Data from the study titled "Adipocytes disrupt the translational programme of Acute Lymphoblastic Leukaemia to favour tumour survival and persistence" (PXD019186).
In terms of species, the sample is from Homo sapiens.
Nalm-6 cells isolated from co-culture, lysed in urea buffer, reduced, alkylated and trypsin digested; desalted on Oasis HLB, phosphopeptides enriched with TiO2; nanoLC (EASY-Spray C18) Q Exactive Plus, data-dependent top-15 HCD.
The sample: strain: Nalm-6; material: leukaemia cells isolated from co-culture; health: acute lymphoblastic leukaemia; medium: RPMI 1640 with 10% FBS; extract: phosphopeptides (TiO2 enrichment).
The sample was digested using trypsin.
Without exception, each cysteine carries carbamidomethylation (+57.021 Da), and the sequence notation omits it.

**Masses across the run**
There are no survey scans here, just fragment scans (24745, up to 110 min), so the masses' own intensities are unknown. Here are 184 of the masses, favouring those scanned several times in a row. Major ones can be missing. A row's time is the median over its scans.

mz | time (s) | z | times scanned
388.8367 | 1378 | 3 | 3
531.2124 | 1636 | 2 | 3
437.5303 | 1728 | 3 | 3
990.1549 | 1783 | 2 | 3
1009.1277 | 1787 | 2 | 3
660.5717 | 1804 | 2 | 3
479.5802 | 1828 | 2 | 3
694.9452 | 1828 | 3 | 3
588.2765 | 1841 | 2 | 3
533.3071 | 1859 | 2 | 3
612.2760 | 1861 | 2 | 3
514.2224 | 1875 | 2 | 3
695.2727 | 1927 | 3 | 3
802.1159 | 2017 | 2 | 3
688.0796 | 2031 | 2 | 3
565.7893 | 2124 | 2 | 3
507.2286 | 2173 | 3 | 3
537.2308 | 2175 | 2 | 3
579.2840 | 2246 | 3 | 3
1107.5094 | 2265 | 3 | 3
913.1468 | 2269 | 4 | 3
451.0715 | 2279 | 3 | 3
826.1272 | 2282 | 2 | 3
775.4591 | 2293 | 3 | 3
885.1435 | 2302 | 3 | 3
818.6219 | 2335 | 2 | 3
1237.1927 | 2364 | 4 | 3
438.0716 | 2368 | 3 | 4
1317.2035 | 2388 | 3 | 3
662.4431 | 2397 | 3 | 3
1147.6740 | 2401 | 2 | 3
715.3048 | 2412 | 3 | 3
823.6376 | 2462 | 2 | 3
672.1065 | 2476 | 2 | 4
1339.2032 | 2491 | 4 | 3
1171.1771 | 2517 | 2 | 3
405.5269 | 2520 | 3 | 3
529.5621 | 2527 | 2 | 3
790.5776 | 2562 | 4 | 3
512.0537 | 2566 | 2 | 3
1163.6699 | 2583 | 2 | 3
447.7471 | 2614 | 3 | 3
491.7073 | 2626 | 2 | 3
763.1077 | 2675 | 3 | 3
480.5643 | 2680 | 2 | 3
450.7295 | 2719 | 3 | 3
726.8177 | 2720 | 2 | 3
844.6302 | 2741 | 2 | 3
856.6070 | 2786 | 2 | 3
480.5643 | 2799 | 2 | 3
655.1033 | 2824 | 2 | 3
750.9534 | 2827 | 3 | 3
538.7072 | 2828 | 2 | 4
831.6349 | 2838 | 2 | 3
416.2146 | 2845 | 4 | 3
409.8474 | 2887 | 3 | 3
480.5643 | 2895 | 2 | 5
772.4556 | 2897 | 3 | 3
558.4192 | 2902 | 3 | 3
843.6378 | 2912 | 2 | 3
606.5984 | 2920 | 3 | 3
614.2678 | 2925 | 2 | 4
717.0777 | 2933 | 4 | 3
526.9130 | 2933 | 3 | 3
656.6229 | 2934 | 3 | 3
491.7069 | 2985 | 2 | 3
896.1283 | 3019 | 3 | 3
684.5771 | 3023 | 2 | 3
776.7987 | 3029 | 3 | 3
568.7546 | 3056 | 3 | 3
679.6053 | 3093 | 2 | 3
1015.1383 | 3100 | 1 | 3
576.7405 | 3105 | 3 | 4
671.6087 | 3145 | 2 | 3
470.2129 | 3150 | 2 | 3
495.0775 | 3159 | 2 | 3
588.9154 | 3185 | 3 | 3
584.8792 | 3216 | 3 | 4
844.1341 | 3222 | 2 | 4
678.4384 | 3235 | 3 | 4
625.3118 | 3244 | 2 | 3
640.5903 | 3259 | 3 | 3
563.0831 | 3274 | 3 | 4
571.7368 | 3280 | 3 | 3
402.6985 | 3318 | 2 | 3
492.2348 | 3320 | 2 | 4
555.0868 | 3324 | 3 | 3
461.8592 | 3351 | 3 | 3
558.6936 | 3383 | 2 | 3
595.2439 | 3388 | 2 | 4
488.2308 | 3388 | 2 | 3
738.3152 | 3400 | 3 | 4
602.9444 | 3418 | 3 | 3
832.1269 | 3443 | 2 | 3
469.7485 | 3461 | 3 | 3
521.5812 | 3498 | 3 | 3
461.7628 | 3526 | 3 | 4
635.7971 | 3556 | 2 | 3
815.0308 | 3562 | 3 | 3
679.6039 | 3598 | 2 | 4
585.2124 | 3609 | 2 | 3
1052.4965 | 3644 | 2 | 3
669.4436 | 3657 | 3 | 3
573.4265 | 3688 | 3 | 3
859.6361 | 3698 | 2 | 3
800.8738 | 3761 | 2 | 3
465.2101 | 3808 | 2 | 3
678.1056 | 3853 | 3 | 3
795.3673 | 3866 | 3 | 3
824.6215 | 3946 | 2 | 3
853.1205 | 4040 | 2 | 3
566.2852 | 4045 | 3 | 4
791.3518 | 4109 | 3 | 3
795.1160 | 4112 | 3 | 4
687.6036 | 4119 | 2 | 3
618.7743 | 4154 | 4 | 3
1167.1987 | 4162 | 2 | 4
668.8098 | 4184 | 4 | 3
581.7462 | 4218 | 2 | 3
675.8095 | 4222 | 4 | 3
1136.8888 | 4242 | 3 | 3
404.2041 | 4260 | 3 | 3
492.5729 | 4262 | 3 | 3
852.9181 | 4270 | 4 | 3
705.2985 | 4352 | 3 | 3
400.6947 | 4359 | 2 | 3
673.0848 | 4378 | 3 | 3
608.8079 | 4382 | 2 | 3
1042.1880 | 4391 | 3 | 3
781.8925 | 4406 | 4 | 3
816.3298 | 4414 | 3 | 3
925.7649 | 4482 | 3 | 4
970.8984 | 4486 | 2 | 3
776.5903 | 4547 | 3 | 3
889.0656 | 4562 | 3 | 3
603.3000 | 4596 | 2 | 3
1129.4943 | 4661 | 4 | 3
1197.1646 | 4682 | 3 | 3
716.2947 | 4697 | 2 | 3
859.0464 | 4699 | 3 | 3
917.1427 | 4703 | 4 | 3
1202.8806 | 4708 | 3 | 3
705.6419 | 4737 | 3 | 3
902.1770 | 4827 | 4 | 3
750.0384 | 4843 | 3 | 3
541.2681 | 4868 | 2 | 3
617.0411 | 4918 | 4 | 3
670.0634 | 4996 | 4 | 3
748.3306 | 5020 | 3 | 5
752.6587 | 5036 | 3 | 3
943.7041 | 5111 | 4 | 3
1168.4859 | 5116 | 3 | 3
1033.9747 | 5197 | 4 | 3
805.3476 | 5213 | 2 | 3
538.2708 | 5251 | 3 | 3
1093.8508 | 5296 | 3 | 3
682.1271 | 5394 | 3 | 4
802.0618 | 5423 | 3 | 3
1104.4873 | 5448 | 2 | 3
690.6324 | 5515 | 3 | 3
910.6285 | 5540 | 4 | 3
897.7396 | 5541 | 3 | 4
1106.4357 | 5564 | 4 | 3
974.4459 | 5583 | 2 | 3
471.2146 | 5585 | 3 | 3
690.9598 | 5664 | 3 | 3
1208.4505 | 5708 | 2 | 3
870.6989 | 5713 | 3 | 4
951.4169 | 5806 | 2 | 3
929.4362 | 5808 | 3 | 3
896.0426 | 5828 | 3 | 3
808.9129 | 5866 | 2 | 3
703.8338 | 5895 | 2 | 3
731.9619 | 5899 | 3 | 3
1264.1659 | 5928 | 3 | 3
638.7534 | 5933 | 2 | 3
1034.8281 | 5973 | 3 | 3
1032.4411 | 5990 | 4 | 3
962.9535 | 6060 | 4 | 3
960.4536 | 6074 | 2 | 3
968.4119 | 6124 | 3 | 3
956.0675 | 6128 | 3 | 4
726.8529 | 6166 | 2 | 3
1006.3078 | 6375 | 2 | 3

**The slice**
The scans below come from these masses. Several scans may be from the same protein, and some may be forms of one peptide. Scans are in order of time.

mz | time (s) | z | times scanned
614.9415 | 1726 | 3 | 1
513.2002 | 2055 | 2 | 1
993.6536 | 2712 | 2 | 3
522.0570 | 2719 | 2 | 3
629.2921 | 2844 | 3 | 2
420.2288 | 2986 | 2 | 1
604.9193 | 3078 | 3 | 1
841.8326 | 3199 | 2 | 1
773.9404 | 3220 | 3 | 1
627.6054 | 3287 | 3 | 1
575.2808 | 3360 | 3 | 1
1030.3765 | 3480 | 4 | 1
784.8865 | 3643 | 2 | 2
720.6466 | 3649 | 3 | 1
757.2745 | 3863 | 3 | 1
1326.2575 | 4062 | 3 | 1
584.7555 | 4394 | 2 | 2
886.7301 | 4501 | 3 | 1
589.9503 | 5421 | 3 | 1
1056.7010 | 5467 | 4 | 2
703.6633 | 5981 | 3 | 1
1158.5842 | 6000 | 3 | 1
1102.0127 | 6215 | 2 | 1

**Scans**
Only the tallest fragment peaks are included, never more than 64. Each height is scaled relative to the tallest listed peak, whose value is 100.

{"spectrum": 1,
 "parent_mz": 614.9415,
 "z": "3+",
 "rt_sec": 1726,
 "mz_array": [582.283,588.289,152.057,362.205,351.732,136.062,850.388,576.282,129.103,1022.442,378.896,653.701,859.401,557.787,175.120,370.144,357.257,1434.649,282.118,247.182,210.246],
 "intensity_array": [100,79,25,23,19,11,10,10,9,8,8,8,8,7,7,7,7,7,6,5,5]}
Proposed sequence: no reliable match

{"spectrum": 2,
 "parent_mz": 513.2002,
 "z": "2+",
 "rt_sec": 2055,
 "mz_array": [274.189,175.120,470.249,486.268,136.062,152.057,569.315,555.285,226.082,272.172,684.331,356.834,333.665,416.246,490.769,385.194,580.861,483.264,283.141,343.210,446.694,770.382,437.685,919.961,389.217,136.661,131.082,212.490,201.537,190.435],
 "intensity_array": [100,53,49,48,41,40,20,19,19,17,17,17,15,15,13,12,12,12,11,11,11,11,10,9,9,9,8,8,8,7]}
Proposed sequence: ENES(+79.97)PDVR (99%)
Source protein: THO complex subunit 1 (THOC1, Q96FV9)
Ions assigned: y_1 = 175.120, y_2 = 274.189, y_3 = 389.217, y_4 = 486.268, y_5-98 = 555.285, y_6-98 = 684.331, b_2-18 = 226.082

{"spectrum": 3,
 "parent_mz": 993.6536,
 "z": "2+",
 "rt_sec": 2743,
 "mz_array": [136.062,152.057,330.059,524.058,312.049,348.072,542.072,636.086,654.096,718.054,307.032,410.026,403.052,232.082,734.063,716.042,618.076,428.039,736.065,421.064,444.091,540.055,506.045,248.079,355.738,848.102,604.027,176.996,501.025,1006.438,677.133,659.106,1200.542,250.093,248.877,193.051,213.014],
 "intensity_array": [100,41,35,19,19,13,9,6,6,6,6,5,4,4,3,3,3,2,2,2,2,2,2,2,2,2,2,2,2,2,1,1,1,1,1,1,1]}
Proposed sequence: no confident match

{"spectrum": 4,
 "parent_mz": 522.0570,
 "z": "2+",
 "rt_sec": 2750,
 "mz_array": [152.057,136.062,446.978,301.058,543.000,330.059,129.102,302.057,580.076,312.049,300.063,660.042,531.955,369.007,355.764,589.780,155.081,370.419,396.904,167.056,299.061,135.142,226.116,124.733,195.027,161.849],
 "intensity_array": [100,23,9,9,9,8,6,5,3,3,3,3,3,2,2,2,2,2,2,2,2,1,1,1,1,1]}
Proposed sequence: no peptide assigned

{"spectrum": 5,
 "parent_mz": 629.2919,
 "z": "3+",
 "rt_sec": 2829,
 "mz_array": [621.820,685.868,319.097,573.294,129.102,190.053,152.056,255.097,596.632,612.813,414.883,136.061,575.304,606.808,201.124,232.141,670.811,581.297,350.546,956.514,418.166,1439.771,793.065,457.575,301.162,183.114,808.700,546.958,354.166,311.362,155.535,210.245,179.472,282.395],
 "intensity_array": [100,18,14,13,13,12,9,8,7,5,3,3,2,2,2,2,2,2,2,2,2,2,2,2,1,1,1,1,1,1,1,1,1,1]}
Proposed sequence: (+42.01)-M(+15.99)EVKPPPGRPQPDS(+79.97)GR (90%)
Source protein: Heterogeneous nuclear ribonucleoprotein A3 (HNRNPA3, P51991)
Ions assigned: y_2 = 232.141, y_12^2+ = 670.811, b_1 = 190.053, b_2 = 319.097, b_3 = 418.166, y_3-98 = 301.162, y_11-98^2+ = 573.294, y_12-98^2+ = 621.820, y_13-98^2+ = 685.868, b_2-64 = 255.097, b_3-64 = 354.166, p-98^3+ = 596.632

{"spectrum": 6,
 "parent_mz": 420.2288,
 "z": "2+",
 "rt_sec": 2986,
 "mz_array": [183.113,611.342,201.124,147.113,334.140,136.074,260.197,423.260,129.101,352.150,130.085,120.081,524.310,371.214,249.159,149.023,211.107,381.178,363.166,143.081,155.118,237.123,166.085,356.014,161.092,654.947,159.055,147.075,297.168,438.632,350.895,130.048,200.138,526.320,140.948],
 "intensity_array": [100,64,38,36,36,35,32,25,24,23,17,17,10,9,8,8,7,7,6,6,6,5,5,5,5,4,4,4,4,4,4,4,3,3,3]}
Proposed sequence: EVSTYIK (95%)
Source protein: Elongation factor 1-alpha 1 (EEF1A1, P68104) (or a close relative)
Ions assigned: y_1 = 147.113, y_2 = 260.197, y_3 = 423.260, y_4 = 524.310, y_5 = 611.342, y_1-18 = 129.101, y_1-17 = 130.085, y_5-18^2+ = 297.168, b_2-18 = 211.107, a_2 = 201.124, int. STY-18 = 334.140, int. STY = 352.150, immonium Y = 136.074

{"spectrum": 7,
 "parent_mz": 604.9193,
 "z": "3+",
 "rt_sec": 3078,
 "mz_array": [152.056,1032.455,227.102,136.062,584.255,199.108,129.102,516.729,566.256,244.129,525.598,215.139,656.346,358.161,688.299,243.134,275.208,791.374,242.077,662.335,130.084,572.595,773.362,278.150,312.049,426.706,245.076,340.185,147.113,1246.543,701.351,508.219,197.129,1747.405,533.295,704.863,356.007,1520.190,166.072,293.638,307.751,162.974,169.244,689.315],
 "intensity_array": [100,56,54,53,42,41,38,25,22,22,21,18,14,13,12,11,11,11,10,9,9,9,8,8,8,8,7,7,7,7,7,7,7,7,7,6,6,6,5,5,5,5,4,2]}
Proposed sequence: PEIEDVGS(+79.97)DEEEEKK (99%)
Source protein: Heat shock protein HSP 90-alpha (HSP90AA1, P07900) (or a close relative)
Ions assigned: y_1 = 147.113, y_2 = 275.208, y_4 = 533.295, y_5 = 662.335, y_6 = 791.374, b_2 = 227.102, b_3 = 340.185, b_5 = 584.255, y_1-18 = 129.102, y_1-17 = 130.084, y_6-18 = 773.362, y_9-98 = 1032.455, y_9-98^2+ = 516.729, y_11-98 = 1246.543, y_12-98^2+ = 688.299, a_2 = 199.108, int. EI-28 = 215.139, int. EI = 243.134, int. ED = 245.076, int. IED = 358.161

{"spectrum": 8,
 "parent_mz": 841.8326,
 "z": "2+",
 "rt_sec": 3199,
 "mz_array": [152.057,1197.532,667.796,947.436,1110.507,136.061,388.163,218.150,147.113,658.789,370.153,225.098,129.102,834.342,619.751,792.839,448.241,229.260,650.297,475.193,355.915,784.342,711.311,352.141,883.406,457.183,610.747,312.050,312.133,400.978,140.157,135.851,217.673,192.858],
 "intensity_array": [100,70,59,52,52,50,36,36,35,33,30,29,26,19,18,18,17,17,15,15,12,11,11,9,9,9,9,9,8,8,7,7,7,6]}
Proposed sequence: YSHSYLS(+79.97)DSDTEAK (98%)
Source protein: Unconventional myosin-XVIIIa (MYO18A, Q92614)
Ions assigned: y_1 = 147.113, y_2 = 218.150, y_4 = 448.241, y_6 = 650.297, b_3 = 388.163, b_4 = 475.193, y_1-18 = 129.102, y_8-98 = 834.342, y_9-98 = 947.436, y_11-98 = 1197.532, y_12-98^2+ = 667.796, y_13-98^2+ = 711.311, b_3-18 = 370.153, b_4-18 = 457.183, b_11-98^2+ = 619.751, p-98^2+ = 792.839, int. SH = 225.098

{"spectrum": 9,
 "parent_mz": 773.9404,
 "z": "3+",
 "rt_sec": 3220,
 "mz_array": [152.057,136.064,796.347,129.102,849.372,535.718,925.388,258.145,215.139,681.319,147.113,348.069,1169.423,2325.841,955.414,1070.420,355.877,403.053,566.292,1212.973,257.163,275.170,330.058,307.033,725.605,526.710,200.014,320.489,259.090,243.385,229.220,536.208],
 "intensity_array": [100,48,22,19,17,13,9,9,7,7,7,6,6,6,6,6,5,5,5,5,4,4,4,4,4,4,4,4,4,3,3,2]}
Proposed sequence: KSLDS(+79.97)DES(+79.97)EDEEDDYQQK (35%); alternatively KS(+79.97)LDSDES(+79.97)EDEEDDYQQK (30%); alternatively KS(+79.97)LDS(+79.97)DESEDEEDDYQQK (25%)
These differ only in where the modification sits.
Source protein: 28 kDa heat- and acid-stable phosphoprotein (PDAP1, Q13442)
Ions assigned (best match): y_1 = 147.113, y_2 = 275.170, y_4 = 566.292, y_5 = 681.319, y_6 = 796.347, y_7 = 925.388, y_1-18 = 129.102, y_2-17 = 258.145

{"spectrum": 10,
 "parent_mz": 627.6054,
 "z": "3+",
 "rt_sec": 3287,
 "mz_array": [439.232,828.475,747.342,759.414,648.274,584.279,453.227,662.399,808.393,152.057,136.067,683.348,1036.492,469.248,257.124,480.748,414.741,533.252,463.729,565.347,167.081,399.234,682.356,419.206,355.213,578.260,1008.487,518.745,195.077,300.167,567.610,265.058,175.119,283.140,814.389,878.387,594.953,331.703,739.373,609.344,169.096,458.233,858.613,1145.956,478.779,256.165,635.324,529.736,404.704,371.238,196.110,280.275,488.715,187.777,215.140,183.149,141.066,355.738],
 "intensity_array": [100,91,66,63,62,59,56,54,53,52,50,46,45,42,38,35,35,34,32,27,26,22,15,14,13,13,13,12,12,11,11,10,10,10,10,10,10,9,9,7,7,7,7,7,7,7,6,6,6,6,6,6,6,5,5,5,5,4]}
Proposed sequence: IERPGEGS(+79.97)PMVDNPM(+15.99)R (99%)
Source protein: E3 ubiquitin-protein ligase UHRF1 (UHRF1, Q96T88)
Ions assigned: y_1 = 175.119, y_3 = 419.206, y_4 = 533.252, y_5 = 648.274, y_6 = 747.342, y_7 = 878.387, b_3 = 399.234, b_6 = 682.356, b_7 = 739.373, y_4-64 = 469.248, y_5-64 = 584.279, y_6-64 = 683.348, y_7-64 = 814.389, b_8-98 = 808.393, b_8-98^2+ = 404.704, b_9-98^2+ = 453.227, b_10-98 = 1036.492, b_10-98^2+ = 518.745, a_2 = 215.140, a_3 = 371.238, p-98^3+ = 594.953

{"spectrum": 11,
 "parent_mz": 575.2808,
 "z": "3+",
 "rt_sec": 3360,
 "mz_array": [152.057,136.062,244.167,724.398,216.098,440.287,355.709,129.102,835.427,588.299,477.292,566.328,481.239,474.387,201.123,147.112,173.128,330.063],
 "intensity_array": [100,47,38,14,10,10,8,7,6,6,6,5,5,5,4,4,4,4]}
Proposed sequence: ISTASQVSQGTGS(+79.97)PVPK (85%)
Source protein: YEATS domain-containing protein 2 (YEATS2, Q9ULM3)
Ions assigned: y_1 = 147.112, y_2 = 244.167, y_4 = 440.287, b_2 = 201.123, b_6 = 588.299, y_1-18 = 129.102, y_6-98 = 566.328, y_8-98 = 724.398, a_2 = 173.128, int. GTG = 216.098

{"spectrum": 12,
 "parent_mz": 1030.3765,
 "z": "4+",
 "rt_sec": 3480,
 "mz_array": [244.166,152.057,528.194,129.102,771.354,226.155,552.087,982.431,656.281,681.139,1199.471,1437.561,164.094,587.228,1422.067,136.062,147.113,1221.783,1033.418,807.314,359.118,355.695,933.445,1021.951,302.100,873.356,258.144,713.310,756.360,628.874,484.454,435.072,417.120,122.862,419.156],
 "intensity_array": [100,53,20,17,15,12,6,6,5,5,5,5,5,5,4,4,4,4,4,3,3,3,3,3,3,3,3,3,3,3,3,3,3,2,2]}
Proposed sequence: LGGDEDGYEEEEDENSRQS(+79.97)EDDDS(+79.97)ETEKPEADDPK (10%); alternatively LGGDEDGYEEEEDENS(+79.97)RQSEDDDS(+79.97)ETEKPEADDPK (10%); alternatively LGGDEDGYEEEEDENS(+79.97)RQS(+79.97)EDDDSETEKPEADDPK (10%); alternatively LGGDEDGYEEEEDENSRQS(+79.97)EDDDSET(+79.97)EKPEADDPK (5%)
These differ only in where the modification sits.
Source protein: SAP30-binding protein (SAP30BP, Q9UHR5), if the peptide is right
Ions assigned (best match): y_1 = 147.113, y_2 = 244.166, y_7 = 771.354, b_6 = 587.228, b_8 = 807.314, y_1-18 = 129.102, y_2-18 = 226.155, y_6-18 = 656.281, int. EK = 258.144, int. GDE = 302.100, int. DEN = 359.118, int. PEADD = 528.194

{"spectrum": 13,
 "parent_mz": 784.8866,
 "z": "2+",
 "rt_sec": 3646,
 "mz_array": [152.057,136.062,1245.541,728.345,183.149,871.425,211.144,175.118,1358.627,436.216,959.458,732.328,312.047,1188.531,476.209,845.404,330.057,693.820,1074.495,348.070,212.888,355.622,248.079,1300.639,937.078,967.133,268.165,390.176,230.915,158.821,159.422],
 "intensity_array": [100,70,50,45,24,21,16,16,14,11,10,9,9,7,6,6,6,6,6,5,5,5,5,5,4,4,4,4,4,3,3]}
Proposed sequence: IPLGNDNIQQEGDR (99%)
Source protein: SR-related and CTD-associated factor 8 (SCAF8, Q9UPN6)
Ions assigned: y_1 = 175.118, y_4 = 476.209, y_6 = 732.328, y_7 = 845.404, y_8 = 959.458, y_9 = 1074.495, y_10 = 1188.531, y_11 = 1245.541, y_12 = 1358.627, y_13^2+ = 728.345, b_2 = 211.144, a_2 = 183.149, int. PLG = 268.165

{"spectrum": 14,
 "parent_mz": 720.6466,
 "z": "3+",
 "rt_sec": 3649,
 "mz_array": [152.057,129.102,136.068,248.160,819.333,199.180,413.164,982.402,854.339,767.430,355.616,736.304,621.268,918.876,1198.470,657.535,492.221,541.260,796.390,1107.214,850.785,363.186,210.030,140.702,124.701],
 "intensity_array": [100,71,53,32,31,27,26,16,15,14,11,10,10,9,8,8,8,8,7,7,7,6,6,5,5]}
Proposed sequence: LLKPGEEPSEYT(+79.97)DEEDTK (85%); alternatively LLKPGEEPS(+79.97)EYTDEEDTK (10%)
These differ only in where the modification sits.
Source protein: Membrane-associated progesterone receptor component 2 (PGRMC2, O15173)
Ions assigned (best match): y_2 = 248.160, y_3 = 363.186, y_4 = 492.221, y_5 = 621.268, y_6 = 736.304, b_7 = 767.430, y_1-18 = 129.102, y_7-98 = 819.333, y_8-98 = 982.402, y_10-98 = 1198.470, y_15-98^2+ = 854.339, a_2 = 199.180, int. PGEE = 413.164

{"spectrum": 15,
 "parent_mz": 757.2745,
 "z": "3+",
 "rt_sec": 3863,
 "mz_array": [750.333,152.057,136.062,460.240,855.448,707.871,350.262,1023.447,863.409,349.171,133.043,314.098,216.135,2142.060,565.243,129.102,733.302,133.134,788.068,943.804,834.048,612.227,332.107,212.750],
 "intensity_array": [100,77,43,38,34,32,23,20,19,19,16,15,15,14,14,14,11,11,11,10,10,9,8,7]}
Proposed sequence: DSELSDTDS(+79.97)GCCLGQSESDK (35%); alternatively DSELS(+79.97)DTDSGCCLGQSESDK (35%); alternatively DSELSDT(+79.97)DSGCCLGQSESDK (20%)
These differ only in where the modification sits.
Source protein: E3 ubiquitin-protein ligase UHRF1 (UHRF1, Q96T88)
Ions assigned (best match): y_3 = 349.171, y_5 = 565.243, y_7 = 750.333, y_8 = 863.409, y_9 = 1023.447, b_3 = 332.107, y_1-18 = 129.102, y_7-17 = 733.302, y_11-17^2+ = 612.227, b_3-18 = 314.098, immonium C(cam) = 133.043

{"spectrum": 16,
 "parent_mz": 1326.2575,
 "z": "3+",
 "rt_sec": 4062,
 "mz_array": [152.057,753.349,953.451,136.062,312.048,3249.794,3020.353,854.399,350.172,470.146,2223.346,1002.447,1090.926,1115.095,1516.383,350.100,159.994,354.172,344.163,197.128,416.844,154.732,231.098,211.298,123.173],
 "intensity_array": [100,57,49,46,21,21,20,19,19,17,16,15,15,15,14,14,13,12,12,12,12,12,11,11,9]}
Proposed sequence: QVPVM(+15.99)QGTGM(+15.99)QGASIQGGSQPGGFS(+79.97)PGQNQVTPQDHEK (50%); alternatively QVPVM(+15.99)QGTGM(+15.99)QGASIQGGS(+79.97)QPGGFSPGQNQVTPQDHEK (5%)
These differ only in where the modification sits.
Source protein: Cleavage stimulation factor subunit 2 (CSTF2, P33240), if the peptide is right
Ions assigned (best match): y_6 = 753.349, y_7 = 854.399, y_8 = 953.451, int. PVM(+15.99) = 344.163

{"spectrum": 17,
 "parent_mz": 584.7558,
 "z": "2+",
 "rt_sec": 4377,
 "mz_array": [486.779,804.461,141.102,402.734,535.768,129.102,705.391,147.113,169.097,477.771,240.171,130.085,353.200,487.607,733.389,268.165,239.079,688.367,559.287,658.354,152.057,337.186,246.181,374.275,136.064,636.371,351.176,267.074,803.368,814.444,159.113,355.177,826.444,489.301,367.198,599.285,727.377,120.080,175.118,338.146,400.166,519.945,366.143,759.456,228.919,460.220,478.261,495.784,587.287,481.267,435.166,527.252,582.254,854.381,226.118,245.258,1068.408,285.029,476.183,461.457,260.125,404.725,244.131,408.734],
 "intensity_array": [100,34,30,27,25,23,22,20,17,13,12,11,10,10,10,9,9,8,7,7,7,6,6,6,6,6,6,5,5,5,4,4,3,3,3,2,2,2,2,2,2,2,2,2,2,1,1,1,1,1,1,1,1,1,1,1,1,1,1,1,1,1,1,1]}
Proposed sequence: S(+79.97)VVS(+79.97)FDKVK (99%)
Source protein: Scaffold attachment factor B1 (SAFB, Q15424)
Ions assigned: y_1 = 147.113, y_2 = 246.181, y_3 = 374.275, y_4 = 489.301, y_5 = 636.371, y_6 = 803.368, b_2 = 267.074, b_3 = 366.143, y_1-18 = 129.102, y_1-17 = 130.085, y_6-98 = 705.391, y_6-98^2+ = 353.200, y_7-98 = 804.461, y_7-98^2+ = 402.734, b_2-98 = 169.097, b_3-98 = 268.165, b_4-98 = 435.166, a_2 = 239.079, a_3 = 338.146, p-98^2+ = 535.768, int. DK = 244.131, immonium F = 120.080

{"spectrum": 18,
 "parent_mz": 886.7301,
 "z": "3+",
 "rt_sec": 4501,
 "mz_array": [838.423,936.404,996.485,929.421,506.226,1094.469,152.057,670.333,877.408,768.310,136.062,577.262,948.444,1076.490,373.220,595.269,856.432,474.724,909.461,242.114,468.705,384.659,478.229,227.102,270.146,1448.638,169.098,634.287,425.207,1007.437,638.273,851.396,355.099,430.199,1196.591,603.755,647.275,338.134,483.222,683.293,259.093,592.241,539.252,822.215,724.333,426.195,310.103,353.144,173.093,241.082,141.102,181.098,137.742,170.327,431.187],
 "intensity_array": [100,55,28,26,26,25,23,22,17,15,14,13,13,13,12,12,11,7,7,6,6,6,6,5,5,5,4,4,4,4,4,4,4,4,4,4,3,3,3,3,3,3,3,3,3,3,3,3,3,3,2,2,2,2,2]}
Proposed sequence: EPEPAAGPQAEESATVSAPAPMS(+79.97)PTR (90%)
Source protein: Sodium channel modifier 1 (SCNM1, Q9BWG6)
Ions assigned: y_3 = 373.220, y_6 = 768.310, y_6^2+ = 384.659, y_8 = 936.404, y_8^2+ = 468.705, y_9 = 1007.437, y_10 = 1094.469, b_2 = 227.102, b_6 = 595.269, b_9 = 877.408, b_10 = 948.444, y_6-98 = 670.333, y_8-98 = 838.423, y_9-98 = 909.461, y_10-98 = 996.485, b_3-18 = 338.134, b_5-18 = 506.226, b_6-18 = 577.262, b_7-18 = 634.287, int. PA-28 = 141.102, int. PA = 169.098, int. AT = 173.093, int. EE-18 = 241.082, int. EE = 259.093, int. PQAE = 426.195

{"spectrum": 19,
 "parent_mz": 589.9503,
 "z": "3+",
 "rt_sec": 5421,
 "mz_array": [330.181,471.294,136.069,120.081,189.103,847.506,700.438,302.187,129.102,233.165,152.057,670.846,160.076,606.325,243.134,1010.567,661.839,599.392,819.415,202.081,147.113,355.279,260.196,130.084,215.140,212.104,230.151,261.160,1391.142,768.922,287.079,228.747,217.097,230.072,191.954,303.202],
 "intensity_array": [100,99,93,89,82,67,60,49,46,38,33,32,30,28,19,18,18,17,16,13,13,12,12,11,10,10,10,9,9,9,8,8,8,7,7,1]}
Proposed sequence: S(+79.97)FLESNYFTKPNLK (99%)
Source protein: Zinc finger C3H1 domain-containing protein (ZFC3H1, O60293)
Ions assigned: y_1 = 147.113, y_2 = 260.196, y_4 = 471.294, y_5 = 599.392, y_6 = 700.438, y_7 = 847.506, y_8 = 1010.567, y_10^2+ = 606.325, y_11^2+ = 670.846, y_1-18 = 129.102, y_1-17 = 130.084, y_11-18^2+ = 661.839, b_2-98 = 217.097, b_3-98 = 330.181, a_2 = 287.079, int. SN = 202.081, int. PN = 212.104, int. LE-28 = 215.140, int. TK = 230.151, int. FL-28 = 233.165, int. LE = 243.134, int. FL = 261.160, immonium F = 120.081

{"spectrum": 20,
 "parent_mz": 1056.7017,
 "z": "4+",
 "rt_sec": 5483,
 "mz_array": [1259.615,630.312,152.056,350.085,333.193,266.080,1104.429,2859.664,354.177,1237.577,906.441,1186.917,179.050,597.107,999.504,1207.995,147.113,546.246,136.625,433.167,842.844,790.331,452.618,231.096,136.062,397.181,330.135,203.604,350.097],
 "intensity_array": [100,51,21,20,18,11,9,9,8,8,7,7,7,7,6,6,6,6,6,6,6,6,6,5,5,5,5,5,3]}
Proposed sequence: YGTELNQGDMKPPS(+79.97)YDSDEGNETEVQPQQNSQLMWK (15%); alternatively YGTELNQGDMKPPSYDS(+79.97)DEGNETEVQPQQNSQLMWK (15%); alternatively YGT(+79.97)ELNQGDMKPPSYDSDEGNETEVQPQQNSQLMWK (15%); alternatively YGTELNQGDMKPPSY(+79.97)DSDEGNETEVQPQQNSQLMWK (10%)
These differ only in where the modification sits.
Source protein: Striatin (STRN, O43815), if the peptide is right
Ions assigned (best match): y_1 = 147.113, y_2 = 333.193, y_7 = 906.441, y_10 = 1259.615, y_10^2+ = 630.312, b_19^2+ = 1104.429, b_4-18 = 433.167, b_5-18 = 546.246, int. TE = 231.096, int. QPQ = 354.177

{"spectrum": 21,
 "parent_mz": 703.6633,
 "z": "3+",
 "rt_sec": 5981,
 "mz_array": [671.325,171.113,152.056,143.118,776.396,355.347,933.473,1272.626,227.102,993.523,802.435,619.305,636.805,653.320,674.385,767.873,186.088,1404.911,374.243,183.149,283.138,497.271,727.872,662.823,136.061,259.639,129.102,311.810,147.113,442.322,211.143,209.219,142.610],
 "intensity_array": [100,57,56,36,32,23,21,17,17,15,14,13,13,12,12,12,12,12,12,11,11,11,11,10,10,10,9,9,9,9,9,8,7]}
Proposed sequence: VAASMPLS(+79.97)PGGQMEEVAGAVK (90%)
Source protein: Histone-lysine N-methyltransferase 2B (KMT2B, Q9UMN6)
Ions assigned: y_1 = 147.113, y_4 = 374.243, y_8 = 802.435, y_9 = 933.473, y_13 = 1272.626, b_2 = 171.113, y_1-18 = 129.102, y_14-98^2+ = 671.325, y_15-98^2+ = 727.872, y_16-98^2+ = 776.396, a_2 = 143.118, int. PL-28 = 183.149, int. GQ = 186.088, int. PL = 211.143

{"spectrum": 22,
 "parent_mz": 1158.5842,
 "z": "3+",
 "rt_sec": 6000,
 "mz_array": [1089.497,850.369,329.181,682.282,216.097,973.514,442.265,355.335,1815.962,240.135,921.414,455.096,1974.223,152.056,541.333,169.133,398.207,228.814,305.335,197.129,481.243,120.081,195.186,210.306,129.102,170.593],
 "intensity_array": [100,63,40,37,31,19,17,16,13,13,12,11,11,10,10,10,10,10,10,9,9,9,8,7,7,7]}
Proposed sequence: SQLLVKPISADQMFVSAPVNSTAPAAPAPSSS(+79.97)PK (60%); alternatively SQLLVKPISADQMFVSAPVNSTAPAAPAPSS(+79.97)SPK (20%); alternatively SQLLVKPISADQMFVSAPVNSTAPAAPAPS(+79.97)SSPK (5%)
These differ only in where the modification sits.
Source protein: Zinc finger protein 592 (ZNF592, Q92610)
Ions assigned (best match): y_6 = 682.282, y_8 = 850.369, y_9 = 921.414, y_11 = 1089.497, b_2 = 216.097, b_3 = 329.181, b_4 = 442.265, b_5 = 541.333, b_17 = 1815.962, y_1-18 = 129.102, int. PV-28 = 169.133, int. PV = 197.129, int. APA = 240.135, immonium F = 120.081

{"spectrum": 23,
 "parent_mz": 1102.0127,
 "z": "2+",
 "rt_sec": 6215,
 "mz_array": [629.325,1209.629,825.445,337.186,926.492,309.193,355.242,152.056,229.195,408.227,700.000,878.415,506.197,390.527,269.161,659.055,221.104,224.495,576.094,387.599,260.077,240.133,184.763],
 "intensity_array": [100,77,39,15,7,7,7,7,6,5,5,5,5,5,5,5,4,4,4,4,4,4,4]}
Proposed sequence: APS(+79.97)VASSWQPWTPVPQAGEK (70%); alternatively APSVASS(+79.97)WQPWTPVPQAGEK (10%); alternatively APSVAS(+79.97)SWQPWTPVPQAGEK (5%)
These differ only in where the modification sits.
Source protein: Pleckstrin homology domain-containing family A member 2 (PLEKHA2, Q9HB19)
Ions assigned (best match): y_6 = 629.325, y_8 = 825.445, y_9 = 926.492, y_11 = 1209.629, b_5 = 506.197, b_4-98 = 337.186, b_5-98 = 408.227

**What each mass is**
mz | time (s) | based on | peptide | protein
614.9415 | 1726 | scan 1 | no label | -
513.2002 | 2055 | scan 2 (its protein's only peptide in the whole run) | ENES(+79.97)PDVR | THOC1 (rests on one peptide)
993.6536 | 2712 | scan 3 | no label | -
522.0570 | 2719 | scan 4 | no label | -
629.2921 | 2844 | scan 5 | (+42.01)-M(+15.99)EVKPPPGRPQPDS(+79.97)GR | HNRNPA3
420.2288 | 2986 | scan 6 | EVSTYIK | EEF1A1 (or a close relative)
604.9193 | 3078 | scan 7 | PEIEDVGS(+79.97)DEEEEKK | HSP90AA1 (or a close relative)
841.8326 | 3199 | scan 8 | YSHSYLS(+79.97)DSDTEAK | MYO18A
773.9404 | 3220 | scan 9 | KSLDS(+79.97)DES(+79.97)EDEEDDYQQK (site uncertain) | PDAP1
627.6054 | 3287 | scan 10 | IERPGEGS(+79.97)PMVDNPM(+15.99)R | UHRF1
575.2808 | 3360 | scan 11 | ISTASQVSQGTGS(+79.97)PVPK | YEATS2
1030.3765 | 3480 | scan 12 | LGGDEDGYEEEEDENSRQS(+79.97)EDDDS(+79.97)ETEKPEADDPK (only a guess) | SAP30BP, if the peptide is right
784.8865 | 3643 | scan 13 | IPLGNDNIQQEGDR | SCAF8
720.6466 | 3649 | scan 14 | LLKPGEEPSEYT(+79.97)DEEDTK (site uncertain) | PGRMC2
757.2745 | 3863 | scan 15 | DSELSDTDS(+79.97)GCCLGQSESDK (site uncertain) | UHRF1
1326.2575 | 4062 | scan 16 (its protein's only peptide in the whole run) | QVPVM(+15.99)QGTGM(+15.99)QGASIQGGSQPGGFS(+79.97)PGQNQVTPQDHEK (only a guess) | CSTF2, if the peptide is right (rests on one peptide)
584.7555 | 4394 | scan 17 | S(+79.97)VVS(+79.97)FDKVK | SAFB
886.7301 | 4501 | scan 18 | EPEPAAGPQAEESATVSAPAPMS(+79.97)PTR | SCNM1
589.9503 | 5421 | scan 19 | S(+79.97)FLESNYFTKPNLK | ZFC3H1
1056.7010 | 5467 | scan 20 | YGTELNQGDMKPPS(+79.97)YDSDEGNETEVQPQQNSQLMWK (only a guess) | STRN, if the peptide is right
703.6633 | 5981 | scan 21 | VAASMPLS(+79.97)PGGQMEEVAGAVK | KMT2B
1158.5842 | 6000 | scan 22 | SQLLVKPISADQMFVSAPVNSTAPAAPAPSSS(+79.97)PK (site uncertain) | ZNF592
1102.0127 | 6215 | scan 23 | APS(+79.97)VASSWQPWTPVPQAGEK (site uncertain) | PLEKHA2

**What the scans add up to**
- Scans 10 and 15: 2 peptides of E3 ubiquitin-protein ligase UHRF1 (UHRF1, Q96T88). These scans cover residues 87-106 and 280-295 of its 793 residues.